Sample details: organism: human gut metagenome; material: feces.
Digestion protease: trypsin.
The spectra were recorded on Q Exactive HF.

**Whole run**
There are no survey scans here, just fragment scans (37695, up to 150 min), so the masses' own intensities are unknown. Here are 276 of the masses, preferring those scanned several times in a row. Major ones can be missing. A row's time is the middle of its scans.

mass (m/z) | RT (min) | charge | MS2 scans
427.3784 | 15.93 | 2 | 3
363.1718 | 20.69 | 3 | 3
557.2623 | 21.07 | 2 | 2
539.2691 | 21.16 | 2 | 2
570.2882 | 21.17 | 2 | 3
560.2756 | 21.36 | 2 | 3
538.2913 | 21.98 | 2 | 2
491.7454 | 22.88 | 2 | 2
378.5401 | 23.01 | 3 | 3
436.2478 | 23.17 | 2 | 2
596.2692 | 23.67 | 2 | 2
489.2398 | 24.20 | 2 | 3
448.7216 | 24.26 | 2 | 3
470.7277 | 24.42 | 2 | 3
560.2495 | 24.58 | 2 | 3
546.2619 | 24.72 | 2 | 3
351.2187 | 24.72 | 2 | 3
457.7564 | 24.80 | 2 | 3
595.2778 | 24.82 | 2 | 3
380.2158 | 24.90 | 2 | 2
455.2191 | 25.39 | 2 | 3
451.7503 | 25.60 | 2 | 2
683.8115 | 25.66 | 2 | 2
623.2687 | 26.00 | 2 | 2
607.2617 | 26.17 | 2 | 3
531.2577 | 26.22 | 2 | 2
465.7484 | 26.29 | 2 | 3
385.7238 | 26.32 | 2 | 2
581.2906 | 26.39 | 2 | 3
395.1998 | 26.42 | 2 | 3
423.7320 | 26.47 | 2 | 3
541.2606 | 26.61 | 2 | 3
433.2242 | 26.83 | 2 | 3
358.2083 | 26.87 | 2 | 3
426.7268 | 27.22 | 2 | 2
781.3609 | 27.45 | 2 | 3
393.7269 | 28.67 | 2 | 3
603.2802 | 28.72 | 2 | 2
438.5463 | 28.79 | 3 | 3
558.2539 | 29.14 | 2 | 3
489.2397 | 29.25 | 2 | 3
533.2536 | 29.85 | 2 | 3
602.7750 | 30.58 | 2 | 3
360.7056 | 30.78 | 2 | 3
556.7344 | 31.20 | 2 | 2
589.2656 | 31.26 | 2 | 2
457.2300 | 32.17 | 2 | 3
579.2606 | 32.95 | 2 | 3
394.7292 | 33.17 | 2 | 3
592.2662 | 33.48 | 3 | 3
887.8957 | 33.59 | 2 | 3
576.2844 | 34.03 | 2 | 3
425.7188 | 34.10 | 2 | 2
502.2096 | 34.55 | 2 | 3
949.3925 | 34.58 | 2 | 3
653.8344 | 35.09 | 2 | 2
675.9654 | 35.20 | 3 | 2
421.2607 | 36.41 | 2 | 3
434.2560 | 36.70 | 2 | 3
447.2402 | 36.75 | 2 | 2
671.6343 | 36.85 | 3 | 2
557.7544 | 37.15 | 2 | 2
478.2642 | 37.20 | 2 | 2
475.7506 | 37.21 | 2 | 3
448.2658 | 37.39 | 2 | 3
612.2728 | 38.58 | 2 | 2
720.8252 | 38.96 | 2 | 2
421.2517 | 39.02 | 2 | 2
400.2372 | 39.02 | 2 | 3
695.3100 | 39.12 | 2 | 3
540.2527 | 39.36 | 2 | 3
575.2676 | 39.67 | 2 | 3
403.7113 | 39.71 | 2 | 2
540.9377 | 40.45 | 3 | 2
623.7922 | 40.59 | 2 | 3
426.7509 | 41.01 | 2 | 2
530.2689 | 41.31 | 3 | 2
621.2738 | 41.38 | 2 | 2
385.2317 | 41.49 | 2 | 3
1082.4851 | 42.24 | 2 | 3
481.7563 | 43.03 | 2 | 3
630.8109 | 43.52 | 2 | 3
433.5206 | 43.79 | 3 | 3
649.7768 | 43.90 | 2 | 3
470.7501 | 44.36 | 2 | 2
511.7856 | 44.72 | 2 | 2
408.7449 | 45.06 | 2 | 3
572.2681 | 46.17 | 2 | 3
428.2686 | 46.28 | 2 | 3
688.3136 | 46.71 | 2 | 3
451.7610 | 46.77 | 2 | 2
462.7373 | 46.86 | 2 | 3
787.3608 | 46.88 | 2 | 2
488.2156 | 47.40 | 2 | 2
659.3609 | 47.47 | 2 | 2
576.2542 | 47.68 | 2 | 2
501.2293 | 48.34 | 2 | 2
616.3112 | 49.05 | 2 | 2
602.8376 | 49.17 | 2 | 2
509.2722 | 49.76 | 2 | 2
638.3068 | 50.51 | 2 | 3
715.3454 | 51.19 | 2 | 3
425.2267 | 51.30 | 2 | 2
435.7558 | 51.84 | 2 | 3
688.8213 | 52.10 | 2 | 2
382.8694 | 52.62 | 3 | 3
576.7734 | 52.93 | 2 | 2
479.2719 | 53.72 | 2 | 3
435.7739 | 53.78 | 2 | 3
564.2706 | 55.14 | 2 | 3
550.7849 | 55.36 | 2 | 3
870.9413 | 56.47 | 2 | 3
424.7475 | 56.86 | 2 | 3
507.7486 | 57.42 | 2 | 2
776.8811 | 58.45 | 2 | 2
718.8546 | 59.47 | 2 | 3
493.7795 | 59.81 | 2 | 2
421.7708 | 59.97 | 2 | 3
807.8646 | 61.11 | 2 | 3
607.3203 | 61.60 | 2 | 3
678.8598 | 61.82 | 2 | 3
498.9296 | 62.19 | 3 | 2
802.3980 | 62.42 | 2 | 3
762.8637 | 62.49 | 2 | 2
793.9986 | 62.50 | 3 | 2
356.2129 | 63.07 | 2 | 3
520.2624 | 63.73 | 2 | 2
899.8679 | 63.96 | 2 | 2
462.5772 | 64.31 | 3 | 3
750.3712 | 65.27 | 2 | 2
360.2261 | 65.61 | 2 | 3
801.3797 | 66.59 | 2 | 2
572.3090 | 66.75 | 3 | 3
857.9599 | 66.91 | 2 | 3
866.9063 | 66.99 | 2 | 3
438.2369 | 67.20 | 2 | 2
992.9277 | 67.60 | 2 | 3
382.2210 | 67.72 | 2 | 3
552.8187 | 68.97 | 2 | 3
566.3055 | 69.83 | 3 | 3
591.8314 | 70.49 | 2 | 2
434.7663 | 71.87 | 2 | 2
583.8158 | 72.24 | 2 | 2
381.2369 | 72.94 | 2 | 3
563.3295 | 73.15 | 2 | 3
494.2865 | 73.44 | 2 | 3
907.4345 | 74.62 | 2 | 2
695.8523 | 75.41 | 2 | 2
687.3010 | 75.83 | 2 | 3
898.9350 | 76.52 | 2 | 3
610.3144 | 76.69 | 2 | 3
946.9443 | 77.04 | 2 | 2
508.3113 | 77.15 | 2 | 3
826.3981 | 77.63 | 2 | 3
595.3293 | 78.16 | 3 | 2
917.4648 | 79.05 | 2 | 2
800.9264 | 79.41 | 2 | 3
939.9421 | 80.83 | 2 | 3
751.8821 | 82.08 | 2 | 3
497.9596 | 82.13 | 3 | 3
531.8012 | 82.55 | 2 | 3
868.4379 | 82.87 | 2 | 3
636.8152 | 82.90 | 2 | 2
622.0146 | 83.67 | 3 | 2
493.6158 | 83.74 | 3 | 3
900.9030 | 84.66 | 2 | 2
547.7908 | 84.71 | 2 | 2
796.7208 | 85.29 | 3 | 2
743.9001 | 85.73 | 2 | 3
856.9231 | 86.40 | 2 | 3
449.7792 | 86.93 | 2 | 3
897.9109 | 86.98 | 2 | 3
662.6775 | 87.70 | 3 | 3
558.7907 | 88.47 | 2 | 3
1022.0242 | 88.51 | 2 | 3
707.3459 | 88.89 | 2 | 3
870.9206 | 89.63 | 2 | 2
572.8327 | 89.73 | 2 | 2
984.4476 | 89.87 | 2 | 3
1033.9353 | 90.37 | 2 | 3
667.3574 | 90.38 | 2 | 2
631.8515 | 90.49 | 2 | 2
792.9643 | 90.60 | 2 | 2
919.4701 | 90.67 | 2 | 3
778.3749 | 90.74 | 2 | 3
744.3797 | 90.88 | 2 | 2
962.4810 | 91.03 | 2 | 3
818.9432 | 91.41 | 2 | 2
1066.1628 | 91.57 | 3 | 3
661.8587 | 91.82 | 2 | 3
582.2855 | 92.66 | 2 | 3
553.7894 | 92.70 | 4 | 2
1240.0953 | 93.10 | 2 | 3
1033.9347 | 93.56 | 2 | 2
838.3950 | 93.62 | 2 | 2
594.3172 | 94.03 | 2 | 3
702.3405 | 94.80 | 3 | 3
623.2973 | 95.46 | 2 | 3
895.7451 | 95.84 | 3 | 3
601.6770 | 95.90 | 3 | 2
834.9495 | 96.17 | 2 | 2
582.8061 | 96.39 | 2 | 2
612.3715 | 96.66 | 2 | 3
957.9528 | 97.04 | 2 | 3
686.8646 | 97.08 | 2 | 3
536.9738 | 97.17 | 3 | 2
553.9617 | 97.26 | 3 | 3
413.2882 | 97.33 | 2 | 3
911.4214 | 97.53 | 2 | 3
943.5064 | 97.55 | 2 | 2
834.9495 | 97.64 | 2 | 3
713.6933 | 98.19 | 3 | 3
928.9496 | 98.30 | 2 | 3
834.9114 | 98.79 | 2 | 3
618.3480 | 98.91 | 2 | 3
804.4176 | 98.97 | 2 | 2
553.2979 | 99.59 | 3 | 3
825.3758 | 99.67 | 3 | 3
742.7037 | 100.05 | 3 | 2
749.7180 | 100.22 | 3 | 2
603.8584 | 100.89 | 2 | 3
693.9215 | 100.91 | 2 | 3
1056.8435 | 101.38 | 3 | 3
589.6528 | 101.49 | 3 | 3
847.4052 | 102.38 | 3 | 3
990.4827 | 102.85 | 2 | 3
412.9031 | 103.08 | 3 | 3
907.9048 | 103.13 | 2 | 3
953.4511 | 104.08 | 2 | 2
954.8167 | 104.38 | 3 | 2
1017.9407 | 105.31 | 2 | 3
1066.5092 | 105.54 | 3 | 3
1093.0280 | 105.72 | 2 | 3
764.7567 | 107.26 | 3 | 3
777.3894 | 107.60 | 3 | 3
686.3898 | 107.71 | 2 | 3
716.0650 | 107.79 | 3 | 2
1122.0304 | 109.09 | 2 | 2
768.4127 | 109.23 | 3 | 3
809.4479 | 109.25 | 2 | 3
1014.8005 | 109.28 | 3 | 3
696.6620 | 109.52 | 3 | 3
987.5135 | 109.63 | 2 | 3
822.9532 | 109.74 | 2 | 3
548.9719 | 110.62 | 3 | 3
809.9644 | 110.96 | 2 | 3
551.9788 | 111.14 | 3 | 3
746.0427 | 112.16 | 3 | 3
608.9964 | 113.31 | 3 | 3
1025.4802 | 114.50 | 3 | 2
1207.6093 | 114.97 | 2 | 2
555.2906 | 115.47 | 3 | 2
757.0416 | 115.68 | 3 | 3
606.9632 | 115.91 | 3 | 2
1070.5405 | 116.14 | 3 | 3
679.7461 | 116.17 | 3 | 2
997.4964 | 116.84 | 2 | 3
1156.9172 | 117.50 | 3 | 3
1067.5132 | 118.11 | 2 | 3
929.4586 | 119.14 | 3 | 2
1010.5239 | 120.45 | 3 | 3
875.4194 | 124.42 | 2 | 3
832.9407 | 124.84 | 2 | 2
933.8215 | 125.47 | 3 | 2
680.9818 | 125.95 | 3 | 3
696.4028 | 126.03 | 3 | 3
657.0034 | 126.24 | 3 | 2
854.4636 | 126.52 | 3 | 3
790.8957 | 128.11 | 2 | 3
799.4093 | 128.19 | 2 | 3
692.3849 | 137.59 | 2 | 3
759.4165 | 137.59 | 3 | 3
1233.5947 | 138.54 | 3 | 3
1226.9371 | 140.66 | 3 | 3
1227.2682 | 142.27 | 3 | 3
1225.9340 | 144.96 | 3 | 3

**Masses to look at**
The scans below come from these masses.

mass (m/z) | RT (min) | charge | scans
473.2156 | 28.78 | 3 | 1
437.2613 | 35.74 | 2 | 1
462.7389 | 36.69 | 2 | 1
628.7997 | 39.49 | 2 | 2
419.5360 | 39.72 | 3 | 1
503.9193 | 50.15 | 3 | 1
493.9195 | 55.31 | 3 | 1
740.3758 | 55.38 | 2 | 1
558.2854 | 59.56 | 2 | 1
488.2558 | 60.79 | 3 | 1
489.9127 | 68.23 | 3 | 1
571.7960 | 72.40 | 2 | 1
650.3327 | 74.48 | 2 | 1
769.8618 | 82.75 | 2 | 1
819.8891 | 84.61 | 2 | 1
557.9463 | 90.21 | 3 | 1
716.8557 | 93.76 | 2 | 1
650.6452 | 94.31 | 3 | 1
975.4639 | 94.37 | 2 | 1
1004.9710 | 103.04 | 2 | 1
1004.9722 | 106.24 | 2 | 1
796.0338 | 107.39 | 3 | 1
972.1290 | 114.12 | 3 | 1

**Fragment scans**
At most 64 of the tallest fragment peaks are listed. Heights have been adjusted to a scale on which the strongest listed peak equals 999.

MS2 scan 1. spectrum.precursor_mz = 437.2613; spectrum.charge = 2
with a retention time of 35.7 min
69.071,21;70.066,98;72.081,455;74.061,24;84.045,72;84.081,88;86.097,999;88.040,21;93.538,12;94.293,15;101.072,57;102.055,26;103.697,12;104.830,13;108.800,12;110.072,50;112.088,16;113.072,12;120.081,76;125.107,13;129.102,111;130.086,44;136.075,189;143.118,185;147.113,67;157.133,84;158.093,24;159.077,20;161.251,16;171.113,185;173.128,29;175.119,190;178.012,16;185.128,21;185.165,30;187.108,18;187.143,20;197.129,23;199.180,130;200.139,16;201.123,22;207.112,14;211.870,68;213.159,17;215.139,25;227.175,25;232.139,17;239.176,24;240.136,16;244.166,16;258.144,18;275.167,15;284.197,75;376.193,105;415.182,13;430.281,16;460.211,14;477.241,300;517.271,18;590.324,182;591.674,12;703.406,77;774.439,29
Possible identities: {"VAIITGGSR": 0.90}
Explained peaks: 72.081 [imm(V)], 74.061 [imm(T)], 86.097 [imm(L/I)], 112.088 [imm(R-NH3)], 143.118 [a2], 157.133 [int. AI-CO], 158.093 [y1-NH3], 159.077 [int. TG], 171.113 [b2], 175.119 [y1], 185.128 [int. AI], 187.143 [int. IT-CO], 197.129 [int. IT-H2O], 199.180 [int. II-CO], 215.139 [int. IT], 227.175 [int. II], 284.197 [b3], 376.193 [y4], 460.211 [y5-NH3], 477.241 [y5], 590.324 [y6], 703.406 [y7], 774.439 [y8]

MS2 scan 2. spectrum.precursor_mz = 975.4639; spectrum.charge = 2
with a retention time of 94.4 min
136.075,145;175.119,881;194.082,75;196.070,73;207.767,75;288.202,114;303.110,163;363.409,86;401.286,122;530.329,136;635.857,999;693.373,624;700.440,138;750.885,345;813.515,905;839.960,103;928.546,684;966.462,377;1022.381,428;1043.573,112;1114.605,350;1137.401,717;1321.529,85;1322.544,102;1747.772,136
Possible identities: {"YGNDDDRADDIAVELLR": 0.99}
Explained peaks: 136.075 [imm(Y)], 175.119 [y1], 288.202 [y2], 401.286 [y3], 530.329 [y4], 635.857 [y11(2+)], 693.373 [y12(2+)], 700.440 [y6], 750.885 [y13(2+)], 813.515 [y7], 928.546 [y8], 966.462 [precursor-H2O(2+)], 1022.381 [b9], 1043.573 [y9], 1114.605 [y10], 1137.401 [b10], 1321.529 [b12]

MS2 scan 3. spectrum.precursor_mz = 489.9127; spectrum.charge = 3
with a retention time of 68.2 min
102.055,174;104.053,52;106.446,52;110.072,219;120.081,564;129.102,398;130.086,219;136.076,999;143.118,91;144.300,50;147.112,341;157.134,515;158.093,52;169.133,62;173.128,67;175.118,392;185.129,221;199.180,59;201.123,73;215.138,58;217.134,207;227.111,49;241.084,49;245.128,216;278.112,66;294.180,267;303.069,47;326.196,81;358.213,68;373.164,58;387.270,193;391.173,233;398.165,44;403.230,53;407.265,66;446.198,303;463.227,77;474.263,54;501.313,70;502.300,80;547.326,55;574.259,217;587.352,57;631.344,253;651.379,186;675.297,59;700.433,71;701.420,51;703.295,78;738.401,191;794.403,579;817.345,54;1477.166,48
Possible identities: {"SRSDQENPFIFK": 0.99}
Explained peaks: 102.055 [imm(E)], 120.081 [imm(F)], 129.102 [y1-H2O], 130.086 [y1-NH3], 147.112 [y1], 227.111 [b2-NH3], 294.180 [y2], 326.196 [y5(2+)], 358.213 [int. PFI], 407.265 [y3], 446.198 [b4], 574.259 [b5], 651.379 [y5], 703.295 [b6], 817.345 [b7]

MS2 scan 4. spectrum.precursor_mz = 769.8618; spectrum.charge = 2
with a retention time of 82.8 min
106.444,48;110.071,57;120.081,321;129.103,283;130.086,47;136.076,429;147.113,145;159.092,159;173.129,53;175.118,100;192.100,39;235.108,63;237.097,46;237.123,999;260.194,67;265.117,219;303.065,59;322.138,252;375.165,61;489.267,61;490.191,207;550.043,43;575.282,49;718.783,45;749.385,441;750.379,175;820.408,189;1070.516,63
Possible identities: {"TYGFSYAPYNDLK": 0.99}
Explained peaks: 120.081 [imm(F)], 129.103 [y1-H2O], 130.086 [y1-NH3], 136.076 [imm(Y)], 147.113 [y1], 235.108 [int. FS], 237.123 [a2], 260.194 [y2], 265.117 [b2], 322.138 [b3], 375.165 [int. PYN], 489.267 [y4], 490.191 [int. PYND], 749.385 [y6], 820.408 [y7], 1070.516 [y9]

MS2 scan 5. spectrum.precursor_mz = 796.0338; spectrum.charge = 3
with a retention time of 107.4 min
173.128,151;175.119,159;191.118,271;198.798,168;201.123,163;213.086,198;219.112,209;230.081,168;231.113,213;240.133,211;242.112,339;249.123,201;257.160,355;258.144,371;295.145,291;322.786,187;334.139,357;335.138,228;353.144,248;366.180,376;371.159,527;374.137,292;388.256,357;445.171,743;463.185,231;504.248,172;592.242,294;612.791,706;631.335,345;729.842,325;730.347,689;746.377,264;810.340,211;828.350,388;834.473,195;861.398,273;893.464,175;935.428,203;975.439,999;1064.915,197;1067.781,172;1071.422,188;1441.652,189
Possible identities: {"EFDAFFAVPGSEINDDNEIQK with an M+1 precursor": 0.90}
Explained peaks: 191.118 [int. AF-CO], 219.112 [int. AF], 242.112 [int. PGS], 249.123 [a2], 257.160 [y2-H2O], 258.144 [y2-NH3], 295.145 [int. FF], 334.139 [int. FDA], 366.180 [int. AFF], 371.159 [int. PGSE], 374.137 [b3-H2O], 388.256 [y3], 445.171 [b4-H2O], 463.185 [b4], 592.242 [b5-H2O], 631.335 [y5], 729.842 [y13(2+)], 730.347 [y13(2+) iso1], 746.377 [y6], 810.340 [b7-H2O], 828.350 [b7], 861.398 [y7], 975.439 [y8], 1441.652 [y13-NH3]

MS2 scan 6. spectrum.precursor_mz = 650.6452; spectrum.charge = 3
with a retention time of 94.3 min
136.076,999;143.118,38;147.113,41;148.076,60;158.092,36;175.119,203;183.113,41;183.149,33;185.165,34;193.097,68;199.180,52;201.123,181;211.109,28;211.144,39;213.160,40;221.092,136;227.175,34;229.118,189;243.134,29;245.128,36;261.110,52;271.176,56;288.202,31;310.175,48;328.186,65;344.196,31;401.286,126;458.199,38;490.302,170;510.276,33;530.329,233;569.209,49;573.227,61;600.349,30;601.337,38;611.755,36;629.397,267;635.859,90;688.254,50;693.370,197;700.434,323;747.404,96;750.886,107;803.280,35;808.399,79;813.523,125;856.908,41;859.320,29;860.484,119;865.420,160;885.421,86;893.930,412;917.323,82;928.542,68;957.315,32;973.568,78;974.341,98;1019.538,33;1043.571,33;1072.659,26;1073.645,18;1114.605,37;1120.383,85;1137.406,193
Same neutral mass as scan 2, in a different charge state and at about the same time. Shared peaks include scan 2's y6, y7, y8, y9, y10, y11(2+), y12(2+) and y13(2+).
Possible identities: {"YGNDDDRADDIAVELLR": 0.99}
Explained peaks: 136.076 [imm(Y)], 158.092 [y1-NH3], 175.119 [y1], 193.097 [a2], 199.180 [int. LL-CO], 201.123 [int. DI-CO], 221.092 [b2], 227.175 [int. LL], 229.118 [int. DI], 243.134 [int. EL], 271.176 [y2-NH3], 288.202 [y2], 401.286 [y3], 458.199 [int. DDRA], 530.329 [y4], 569.209 [b10(2+)], 629.397 [y5], 635.859 [y11(2+)], 693.370 [y12(2+)], 700.434 [y6], 750.886 [y13(2+)], 808.399 [y14(2+)], 813.523 [y7], 856.908 [y15-NH3(2+)], 865.420 [y15(2+)], 885.421 [y16-NH3(2+)], 893.930 [y16(2+)], 928.542 [y8], 1043.571 [y9], 1114.605 [y10], 1120.383 [b10-NH3], 1137.406 [b10]

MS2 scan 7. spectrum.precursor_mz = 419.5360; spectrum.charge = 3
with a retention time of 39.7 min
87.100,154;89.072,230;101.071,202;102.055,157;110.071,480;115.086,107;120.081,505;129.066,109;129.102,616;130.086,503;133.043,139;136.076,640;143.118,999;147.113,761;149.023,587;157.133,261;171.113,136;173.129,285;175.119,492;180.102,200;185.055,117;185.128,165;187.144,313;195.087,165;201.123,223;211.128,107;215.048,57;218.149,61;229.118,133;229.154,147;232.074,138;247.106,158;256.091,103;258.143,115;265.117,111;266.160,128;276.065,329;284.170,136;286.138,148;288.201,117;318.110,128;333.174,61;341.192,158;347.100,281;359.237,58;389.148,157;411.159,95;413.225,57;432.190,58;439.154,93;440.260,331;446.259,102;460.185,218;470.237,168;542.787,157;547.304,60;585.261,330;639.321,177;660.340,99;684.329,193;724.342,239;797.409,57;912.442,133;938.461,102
Possible identities: {"IAC[Carbamidomethyl]DLVDEGHK": 0.99}
Explained peaks: 102.055 [imm(E)], 110.071 [imm(H)], 129.102 [y1-H2O], 130.086 [y1-NH3], 133.043 [imm(C(cam))], 147.113 [y1], 157.133 [a2], 185.128 [b2], 266.160 [y2-H2O], 284.170 [y2], 341.192 [y3], 347.100 [int. AC[Carbamidomethyl]D], 389.148 [int. C[Carbamidomethyl]DL], 432.190 [a4], 439.154 [int. DEGH], 460.185 [b4], 470.237 [y4], 585.261 [y5], 684.329 [y6], 797.409 [y7], 912.442 [y8]

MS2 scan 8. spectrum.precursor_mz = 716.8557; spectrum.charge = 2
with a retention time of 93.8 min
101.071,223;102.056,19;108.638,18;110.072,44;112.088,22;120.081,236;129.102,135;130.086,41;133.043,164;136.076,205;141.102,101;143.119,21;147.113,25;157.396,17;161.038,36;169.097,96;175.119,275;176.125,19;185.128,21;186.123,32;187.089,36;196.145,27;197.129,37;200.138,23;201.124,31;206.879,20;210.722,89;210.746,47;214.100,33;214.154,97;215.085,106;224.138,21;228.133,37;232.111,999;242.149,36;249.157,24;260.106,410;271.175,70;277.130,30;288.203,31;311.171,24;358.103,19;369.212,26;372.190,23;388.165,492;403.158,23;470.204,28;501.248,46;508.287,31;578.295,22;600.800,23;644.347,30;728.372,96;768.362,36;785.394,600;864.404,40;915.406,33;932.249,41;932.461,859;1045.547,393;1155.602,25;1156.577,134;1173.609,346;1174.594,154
Possible identities: {"C[Carbamidomethyl]VQLFGGYGYIR": 0.99}
Explained peaks: 101.071 [imm(Q)], 112.088 [imm(R-NH3)], 120.081 [imm(F)], 133.043 [a1], 136.076 [imm(Y)], 175.119 [y1], 200.138 [int. VQ-CO], 214.154 [int. QL-CO], 228.133 [int. VQ], 232.111 [a2], 242.149 [int. QL], 260.106 [b2], 271.175 [y2-NH3], 288.203 [y2], 388.165 [b3], 501.248 [b4], 508.287 [y4], 728.372 [y6], 768.362 [y7-NH3], 785.394 [y7], 932.461 [y8], 1045.547 [y9], 1156.577 [y10-NH3], 1173.609 [y10]

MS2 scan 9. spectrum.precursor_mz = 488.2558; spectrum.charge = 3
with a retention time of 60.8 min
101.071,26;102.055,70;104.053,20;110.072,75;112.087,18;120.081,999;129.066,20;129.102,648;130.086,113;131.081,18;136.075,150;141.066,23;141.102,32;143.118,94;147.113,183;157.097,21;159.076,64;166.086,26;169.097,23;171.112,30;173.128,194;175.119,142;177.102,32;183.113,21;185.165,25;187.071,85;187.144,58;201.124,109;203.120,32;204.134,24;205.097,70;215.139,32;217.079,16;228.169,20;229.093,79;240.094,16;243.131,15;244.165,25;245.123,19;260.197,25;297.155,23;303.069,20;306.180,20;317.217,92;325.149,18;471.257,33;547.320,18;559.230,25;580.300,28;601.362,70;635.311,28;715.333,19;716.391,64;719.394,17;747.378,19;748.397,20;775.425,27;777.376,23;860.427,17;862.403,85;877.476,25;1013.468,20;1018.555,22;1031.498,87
Possible identities: {"DGDFKIADNNLLK": 0.80}
Explained peaks: 120.081 [imm(F)], 129.102 [y1-H2O], 130.086 [y1-NH3], 147.113 [y1], 187.144 [y3(2+)], 244.165 [y4(2+)], 260.197 [y2], 601.362 [y5], 716.391 [y6], 747.378 [b7], 862.403 [b8]

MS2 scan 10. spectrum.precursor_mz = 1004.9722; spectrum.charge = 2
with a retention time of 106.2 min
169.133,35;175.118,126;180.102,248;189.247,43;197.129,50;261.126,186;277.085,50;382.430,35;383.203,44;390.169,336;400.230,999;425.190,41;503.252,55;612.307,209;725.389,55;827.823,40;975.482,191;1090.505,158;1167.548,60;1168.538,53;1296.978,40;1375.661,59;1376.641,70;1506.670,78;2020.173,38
Possible identities: {"IM[Oxidation]ELMDAVDSYIPDPQR": 0.99}
Explained peaks: 175.118 [y1], 197.129 [b2-CH4SO], 261.126 [b2], 277.085 [int. M[Oxidation]E], 383.203 [y3-NH3], 390.169 [b3], 400.230 [y3], 503.252 [b4], 612.307 [y5], 725.389 [y6], 975.482 [y8], 1090.505 [y9], 1375.661 [y12], 1506.670 [y13]

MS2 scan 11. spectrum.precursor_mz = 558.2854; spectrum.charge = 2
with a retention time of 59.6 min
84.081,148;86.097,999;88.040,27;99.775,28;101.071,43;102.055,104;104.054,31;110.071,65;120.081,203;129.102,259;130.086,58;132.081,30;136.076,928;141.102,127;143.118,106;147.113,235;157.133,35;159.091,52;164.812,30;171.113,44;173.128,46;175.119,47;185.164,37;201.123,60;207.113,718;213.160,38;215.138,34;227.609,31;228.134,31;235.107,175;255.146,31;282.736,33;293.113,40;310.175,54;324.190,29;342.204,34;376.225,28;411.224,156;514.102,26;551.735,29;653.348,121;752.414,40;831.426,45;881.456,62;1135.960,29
Possible identities: {"AYEVLETYK": 0.99}
Explained peaks: 84.081 [imm(K-NH3)], 86.097 [imm(L/I)], 102.055 [imm(E)], 129.102 [y1-H2O], 130.086 [y1-NH3], 136.076 [imm(Y)], 147.113 [y1], 185.164 [int. VL-CO], 207.113 [a2], 213.160 [int. VL], 235.107 [b2], 293.113 [int. YE], 310.175 [y2], 324.190 [int. EVL-H2O], 342.204 [int. EVL], 411.224 [y3], 653.348 [y5], 752.414 [y6], 881.456 [y7]

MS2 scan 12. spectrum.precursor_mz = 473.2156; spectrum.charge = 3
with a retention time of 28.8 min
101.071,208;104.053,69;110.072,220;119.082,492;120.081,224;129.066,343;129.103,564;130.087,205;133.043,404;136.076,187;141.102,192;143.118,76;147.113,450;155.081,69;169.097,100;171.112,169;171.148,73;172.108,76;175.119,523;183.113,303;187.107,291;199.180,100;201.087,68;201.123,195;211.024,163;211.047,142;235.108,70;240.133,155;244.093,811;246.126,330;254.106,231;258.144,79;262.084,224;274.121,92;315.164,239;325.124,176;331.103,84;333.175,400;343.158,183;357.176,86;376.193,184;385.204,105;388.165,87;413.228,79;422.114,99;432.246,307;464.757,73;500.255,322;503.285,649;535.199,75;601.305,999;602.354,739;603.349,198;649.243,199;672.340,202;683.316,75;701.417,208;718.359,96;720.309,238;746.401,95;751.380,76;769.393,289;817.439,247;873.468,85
Possible identities: {"TC[Carbamidomethyl]C[Carbamidomethyl]LNPATSTHR": 0.99}
Explained peaks: 110.072 [imm(H)], 133.043 [imm(C(cam))], 175.119 [y1], 262.084 [b2], 357.176 [int. PATS], 376.193 [y7-H2O(2+)], 385.204 [y7(2+)], 388.165 [int. C[Carbamidomethyl]LN], 413.228 [y3], 422.114 [b3], 500.255 [y4], 535.199 [b4], 601.305 [y5], 649.243 [b5], 672.340 [y6], 751.380 [y7-H2O], 769.393 [y7]

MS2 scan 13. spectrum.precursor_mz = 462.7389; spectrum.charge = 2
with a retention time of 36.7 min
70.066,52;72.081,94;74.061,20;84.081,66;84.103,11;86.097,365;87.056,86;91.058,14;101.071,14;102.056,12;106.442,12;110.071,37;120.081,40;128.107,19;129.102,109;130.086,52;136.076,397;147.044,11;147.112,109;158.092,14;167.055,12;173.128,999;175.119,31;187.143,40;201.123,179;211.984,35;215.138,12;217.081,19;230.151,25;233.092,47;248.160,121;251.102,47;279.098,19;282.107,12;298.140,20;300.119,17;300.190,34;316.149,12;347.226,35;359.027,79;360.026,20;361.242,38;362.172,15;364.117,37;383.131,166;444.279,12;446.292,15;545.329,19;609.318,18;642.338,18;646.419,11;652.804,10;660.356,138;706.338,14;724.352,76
Possible identities: {"SLDTM[Oxidation]LTK": 0.95}
Explained peaks: 74.061 [imm(T)], 84.081 [imm(K-NH3)], 86.097 [imm(L/I)], 129.102 [y1-H2O], 130.086 [y1-NH3], 147.112 [y1], 173.128 [a2], 187.143 [int. LT-CO], 201.123 [b2], 215.138 [int. LT], 217.081 [int. DT], 230.151 [y2-H2O], 248.160 [y2], 298.140 [b3-H2O], 316.149 [b3], 361.242 [y3], 362.172 [int. TM[Oxidation]L], 364.117 [int. DTM[Oxidation]], 444.279 [y4-CH4SO], 545.329 [y5-CH4SO], 609.318 [y5], 660.356 [y6-CH4SO], 706.338 [y6-H2O], 724.352 [y6]

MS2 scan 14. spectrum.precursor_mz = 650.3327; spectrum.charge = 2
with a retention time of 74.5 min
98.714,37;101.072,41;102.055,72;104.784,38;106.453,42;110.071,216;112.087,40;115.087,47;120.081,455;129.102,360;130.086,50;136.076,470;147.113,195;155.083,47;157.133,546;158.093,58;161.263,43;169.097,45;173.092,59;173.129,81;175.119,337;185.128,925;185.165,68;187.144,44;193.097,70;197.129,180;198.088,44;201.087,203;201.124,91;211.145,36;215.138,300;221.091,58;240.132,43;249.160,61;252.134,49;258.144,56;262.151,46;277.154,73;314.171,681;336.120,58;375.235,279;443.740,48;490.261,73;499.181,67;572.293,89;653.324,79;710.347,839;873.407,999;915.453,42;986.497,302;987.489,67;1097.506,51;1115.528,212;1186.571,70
Possible identities: {"LAEIYGYDISR": 0.99}
Explained peaks: 102.055 [imm(E)], 112.087 [imm(R-NH3)], 136.076 [imm(Y)], 157.133 [a2], 158.093 [y1-NH3], 173.092 [int. AE-CO], 173.129 [int. IS-CO], 175.119 [y1], 185.128 [b2], 193.097 [int. YG-CO], 201.087 [int. AE], 201.124 [int. IS], 221.091 [int. YG], 249.160 [int. IY-CO], 262.151 [y2], 277.154 [int. IY], 314.171 [b3], 336.120 [int. GYD], 375.235 [y3], 490.261 [y4], 499.181 [int. YGYD], 653.324 [y5], 710.347 [y6], 873.407 [y7], 986.497 [y8], 1115.528 [y9], 1186.571 [y10]

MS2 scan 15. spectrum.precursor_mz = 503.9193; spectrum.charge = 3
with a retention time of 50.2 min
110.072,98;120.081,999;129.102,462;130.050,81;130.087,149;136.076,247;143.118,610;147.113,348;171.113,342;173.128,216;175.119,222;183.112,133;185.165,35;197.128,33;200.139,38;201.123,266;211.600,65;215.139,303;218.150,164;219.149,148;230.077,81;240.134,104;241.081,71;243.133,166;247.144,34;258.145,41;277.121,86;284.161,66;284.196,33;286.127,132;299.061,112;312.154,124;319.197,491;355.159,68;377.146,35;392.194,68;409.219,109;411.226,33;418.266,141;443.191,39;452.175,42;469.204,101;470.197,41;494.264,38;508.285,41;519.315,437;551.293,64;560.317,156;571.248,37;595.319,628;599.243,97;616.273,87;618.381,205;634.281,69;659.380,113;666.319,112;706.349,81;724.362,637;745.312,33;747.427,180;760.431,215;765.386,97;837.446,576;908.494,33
Possible identities: {"EKDNFEEVTVTAK": 0.99}
Explained peaks: 120.081 [imm(F)], 129.102 [y1-H2O], 130.087 [y1-NH3], 147.113 [y1], 200.139 [y2-H2O], 201.123 [y2-NH3], 218.150 [y2], 240.134 [b2-H2O], 258.145 [b2], 319.197 [y3], 355.159 [b3-H2O], 377.146 [int. DNF], 418.266 [y4], 469.204 [b4-H2O], 519.315 [y5], 616.273 [b5-H2O], 618.381 [y6], 634.281 [b5], 745.312 [b6-H2O], 747.427 [y7]

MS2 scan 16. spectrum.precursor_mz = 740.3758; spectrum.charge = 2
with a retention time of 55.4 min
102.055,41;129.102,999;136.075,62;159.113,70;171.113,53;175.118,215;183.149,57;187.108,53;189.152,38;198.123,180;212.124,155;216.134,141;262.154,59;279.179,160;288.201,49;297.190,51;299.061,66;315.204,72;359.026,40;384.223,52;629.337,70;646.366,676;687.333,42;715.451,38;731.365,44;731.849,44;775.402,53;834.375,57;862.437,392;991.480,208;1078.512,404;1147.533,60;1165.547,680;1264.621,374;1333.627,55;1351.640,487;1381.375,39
Possible identities: {"KSVSSESEPFNLR": 0.99}
Explained peaks: 102.055 [imm(E)], 159.113 [int. SV-CO], 175.118 [y1], 187.108 [int. SV], 198.123 [b2-H2O], 216.134 [b2], 288.201 [y2], 297.190 [b3-H2O], 315.204 [b3], 384.223 [b4-H2O], 629.337 [y5-NH3], 646.366 [y5], 687.333 [b7-H2O], 731.365 [precursor-H2O(2+)], 731.849 [precursor-NH3(2+)], 775.402 [y6], 834.375 [b8], 862.437 [y7], 991.480 [y8], 1078.512 [b10], 1147.533 [y10-H2O], 1165.547 [y10], 1264.621 [y11], 1333.627 [y12-H2O], 1351.640 [y12]

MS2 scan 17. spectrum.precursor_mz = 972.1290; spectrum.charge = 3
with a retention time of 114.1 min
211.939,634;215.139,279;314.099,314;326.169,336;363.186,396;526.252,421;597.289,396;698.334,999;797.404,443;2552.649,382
Possible identities: {"LTAN[Deamidated]AAADTLPDLSQGYNNWVTAYTDK": 0.20, "LTANAAADTLPDLSQGYN[Deamidated]NWVTAYTDK": 0.20, "LTANAAADTLPDLSQGYNN[Deamidated]WVTAYTDK": 0.15, "LTANAAADTLPDLSQ[Deamidated]GYNNWVTAYTDK": 0.05}
Explained peaks, taking the likeliest candidate: 215.139 [b2], 326.169 [int. LPD], 363.186 [y3], 526.252 [y4], 597.289 [y5], 698.334 [y6], 797.404 [y7]

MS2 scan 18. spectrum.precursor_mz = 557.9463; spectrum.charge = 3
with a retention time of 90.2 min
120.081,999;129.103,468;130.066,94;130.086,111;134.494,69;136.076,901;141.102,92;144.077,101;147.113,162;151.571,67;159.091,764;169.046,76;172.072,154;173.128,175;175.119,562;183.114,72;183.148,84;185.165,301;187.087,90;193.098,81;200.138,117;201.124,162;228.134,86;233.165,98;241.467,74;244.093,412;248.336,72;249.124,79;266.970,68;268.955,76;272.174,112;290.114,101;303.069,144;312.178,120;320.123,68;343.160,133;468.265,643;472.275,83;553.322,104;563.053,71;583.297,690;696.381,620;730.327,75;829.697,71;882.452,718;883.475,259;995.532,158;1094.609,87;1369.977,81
Possible identities: none found

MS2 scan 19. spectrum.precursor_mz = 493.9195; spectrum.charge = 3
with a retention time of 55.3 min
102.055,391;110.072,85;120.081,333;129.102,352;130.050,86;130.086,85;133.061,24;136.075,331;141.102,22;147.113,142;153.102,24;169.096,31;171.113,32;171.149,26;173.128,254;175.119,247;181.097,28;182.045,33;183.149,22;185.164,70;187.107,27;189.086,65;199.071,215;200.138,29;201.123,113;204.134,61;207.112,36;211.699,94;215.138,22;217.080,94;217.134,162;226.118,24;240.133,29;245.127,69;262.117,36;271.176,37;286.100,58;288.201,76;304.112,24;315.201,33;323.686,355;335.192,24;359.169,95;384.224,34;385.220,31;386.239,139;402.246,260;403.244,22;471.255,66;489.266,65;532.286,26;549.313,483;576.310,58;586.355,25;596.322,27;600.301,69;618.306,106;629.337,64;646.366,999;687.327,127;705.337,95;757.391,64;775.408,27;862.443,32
The same neutral mass as scan 16, in a different charge state and at about the same time. Recurring here: scan 16's b3, y1, y2, y5, y6 and y7.
Possible identities: {"KSVSSESEPFNLR": 0.99}
Explained peaks: 102.055 [imm(E)], 120.081 [imm(F)], 169.096 [int. SV-H2O], 175.119 [y1], 187.107 [int. SV], 189.086 [int. SE-CO], 199.071 [int. SE-H2O], 217.080 [int. SE], 217.134 [int. PF-CO], 245.127 [int. PF], 262.117 [int. FN], 271.176 [y2-NH3], 288.201 [y2], 304.112 [int. SSE], 315.201 [b3], 323.686 [y5(2+)], 359.169 [int. PFN], 384.224 [b4-H2O], 385.220 [y3-NH3], 402.246 [y3], 471.255 [b5-H2O], 489.266 [b5], 532.286 [y4-NH3], 549.313 [y4], 600.301 [b6-H2O], 618.306 [b6], 629.337 [y5-NH3], 646.366 [y5], 687.327 [b7-H2O], 705.337 [b7], 757.391 [y6-H2O], 775.408 [y6], 862.443 [y7]

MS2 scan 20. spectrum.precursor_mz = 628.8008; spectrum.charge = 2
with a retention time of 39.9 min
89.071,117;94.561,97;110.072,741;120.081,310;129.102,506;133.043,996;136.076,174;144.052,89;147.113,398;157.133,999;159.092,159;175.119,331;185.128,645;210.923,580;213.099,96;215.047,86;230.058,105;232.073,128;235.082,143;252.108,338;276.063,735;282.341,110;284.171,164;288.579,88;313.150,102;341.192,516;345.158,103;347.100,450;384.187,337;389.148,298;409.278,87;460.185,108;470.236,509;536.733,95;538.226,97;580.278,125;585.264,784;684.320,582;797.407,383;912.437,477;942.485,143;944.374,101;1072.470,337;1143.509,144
Same neutral mass as scan 7, in a different charge state and at about the same time. The peaks in common include scan 7's b4, y1, y2, y3, y4, y5, y7 and y8.
Possible identities: {"IAC[Carbamidomethyl]DLVDEGHK": 0.99}
Explained peaks: 110.072 [imm(H)], 129.102 [y1-H2O], 133.043 [imm(C(cam))], 147.113 [y1], 157.133 [a2], 185.128 [b2], 232.073 [int. AC[Carbamidomethyl]], 276.063 [int. C[Carbamidomethyl]D], 284.171 [y2], 341.192 [y3], 345.158 [b3], 347.100 [int. AC[Carbamidomethyl]D], 389.148 [int. C[Carbamidomethyl]DL], 460.185 [b4], 470.236 [y4], 536.733 [y9(2+)], 585.264 [y5], 797.407 [y7], 912.437 [y8], 1072.470 [y9], 1143.509 [y10]

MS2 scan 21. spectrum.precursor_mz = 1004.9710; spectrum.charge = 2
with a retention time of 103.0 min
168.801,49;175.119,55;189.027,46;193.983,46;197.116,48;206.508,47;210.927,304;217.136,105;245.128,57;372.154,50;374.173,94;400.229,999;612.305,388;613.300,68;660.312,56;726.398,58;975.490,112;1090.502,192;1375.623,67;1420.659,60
The same precursor as scan 10, but 3 min earlier. A modification may sit on another residue here, which would move the fragments between the two sites. The peaks in common include scan 10's y1, y3, y5, y8 and y9.
Possible identities: {"IMELM[Oxidation]DAVDSYIPDPQR": 0.98}
Explained peaks: 175.119 [y1], 217.136 [a2], 245.128 [b2], 374.173 [b3], 400.229 [y3], 612.305 [y5], 975.490 [y8], 1090.502 [y9], 1375.623 [y12]

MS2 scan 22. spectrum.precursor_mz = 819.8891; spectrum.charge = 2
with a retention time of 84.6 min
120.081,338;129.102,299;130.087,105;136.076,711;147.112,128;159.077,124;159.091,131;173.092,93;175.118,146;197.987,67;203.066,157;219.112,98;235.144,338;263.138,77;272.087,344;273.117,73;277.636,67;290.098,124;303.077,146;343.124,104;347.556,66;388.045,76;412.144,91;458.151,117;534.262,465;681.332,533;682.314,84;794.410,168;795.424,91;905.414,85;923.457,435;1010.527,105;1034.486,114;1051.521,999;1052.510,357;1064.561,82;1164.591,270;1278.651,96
Possible identities: {"SDSANIQELFSANSR": 0.99}
Explained peaks: 120.081 [imm(F)], 159.077 [int. SA], 175.118 [y1], 203.066 [b2], 272.087 [b3-H2O], 273.117 [int. SAN], 290.098 [b3], 343.124 [b4-H2O], 458.151 [b5-NH3], 534.262 [y5], 681.332 [y6], 794.410 [y7], 923.457 [y8], 1034.486 [y9-NH3], 1051.521 [y9], 1164.591 [y10], 1278.651 [y11]

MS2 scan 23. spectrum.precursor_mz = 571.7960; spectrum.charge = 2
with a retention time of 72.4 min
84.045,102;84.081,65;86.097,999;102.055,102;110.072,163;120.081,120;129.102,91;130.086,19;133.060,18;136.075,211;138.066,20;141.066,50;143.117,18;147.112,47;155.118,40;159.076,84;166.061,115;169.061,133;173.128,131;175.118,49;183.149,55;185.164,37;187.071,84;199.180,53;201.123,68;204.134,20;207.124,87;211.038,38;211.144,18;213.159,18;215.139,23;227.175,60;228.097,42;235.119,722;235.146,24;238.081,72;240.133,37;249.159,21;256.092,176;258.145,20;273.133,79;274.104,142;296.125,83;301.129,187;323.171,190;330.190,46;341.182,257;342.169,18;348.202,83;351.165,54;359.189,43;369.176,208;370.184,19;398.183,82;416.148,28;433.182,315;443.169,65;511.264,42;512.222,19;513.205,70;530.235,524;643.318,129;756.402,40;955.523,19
Possible identities: {"EGSLLLPHYN": 0.50, "EGSILLPHYN": 0.50}
I/L variants: identical fragment masses.
Explained peaks, taking the likeliest candidate: 84.045 [imm(E-H2O)], 86.097 [imm(L/I)], 102.055 [a1], 110.072 [imm(H)], 133.060 [y1], 136.075 [imm(Y)], 159.076 [a2], 169.061 [b2-H2O], 173.128 [int. SL-CO], 183.149 [int. LP-CO], 187.071 [b2], 199.180 [int. LL-CO], 201.123 [int. SL], 207.124 [int. PH-CO], 211.144 [int. LP], 227.175 [int. LL], 235.119 [int. PH], 240.133 [int. GSL-H2O], 256.092 [b3-H2O], 258.145 [int. GSL], 273.133 [int. HY-CO], 274.104 [b3], 296.125 [y2], 301.129 [int. HY], 348.202 [int. LPH], 369.176 [b4-H2O], 398.183 [int. PHY], 433.182 [y3], 511.264 [int. LPHY], 512.222 [y4-H2O], 513.205 [y4-NH3], 530.235 [y4], 643.318 [y5], 756.402 [y6]

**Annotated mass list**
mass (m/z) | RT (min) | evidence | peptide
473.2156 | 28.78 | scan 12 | TC[Carbamidomethyl]C[Carbamidomethyl]LNPATSTHR
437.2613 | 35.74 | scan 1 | VAIITGGSR
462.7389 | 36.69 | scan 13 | SLDTM[Oxidation]LTK
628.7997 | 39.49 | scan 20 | IAC[Carbamidomethyl]DLVDEGHK
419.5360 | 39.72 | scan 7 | IAC[Carbamidomethyl]DLVDEGHK
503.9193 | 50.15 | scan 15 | EKDNFEEVTVTAK
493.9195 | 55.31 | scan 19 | KSVSSESEPFNLR
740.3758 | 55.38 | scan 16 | KSVSSESEPFNLR
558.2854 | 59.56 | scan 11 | AYEVLETYK
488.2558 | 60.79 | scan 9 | DGDFKIADNNLLK (uncertain)
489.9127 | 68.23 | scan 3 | SRSDQENPFIFK
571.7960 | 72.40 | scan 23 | EGSLLLPHYN (I or L uncertain)
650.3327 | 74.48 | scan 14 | LAEIYGYDISR
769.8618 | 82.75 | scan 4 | TYGFSYAPYNDLK
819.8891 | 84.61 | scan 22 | SDSANIQELFSANSR
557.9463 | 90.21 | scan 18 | not assigned
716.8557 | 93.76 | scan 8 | C[Carbamidomethyl]VQLFGGYGYIR
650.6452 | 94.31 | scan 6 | YGNDDDRADDIAVELLR
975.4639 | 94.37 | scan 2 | YGNDDDRADDIAVELLR
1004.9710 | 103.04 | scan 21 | IMELM[Oxidation]DAVDSYIPDPQR
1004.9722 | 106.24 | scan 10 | IM[Oxidation]ELMDAVDSYIPDPQR
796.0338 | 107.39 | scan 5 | EFDAFFAVPGSEINDDNEIQK with an M+1 precursor
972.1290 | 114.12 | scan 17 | LTAN[Deamidated]AAADTLPDLSQGYNNWVTAYTDK (only a guess)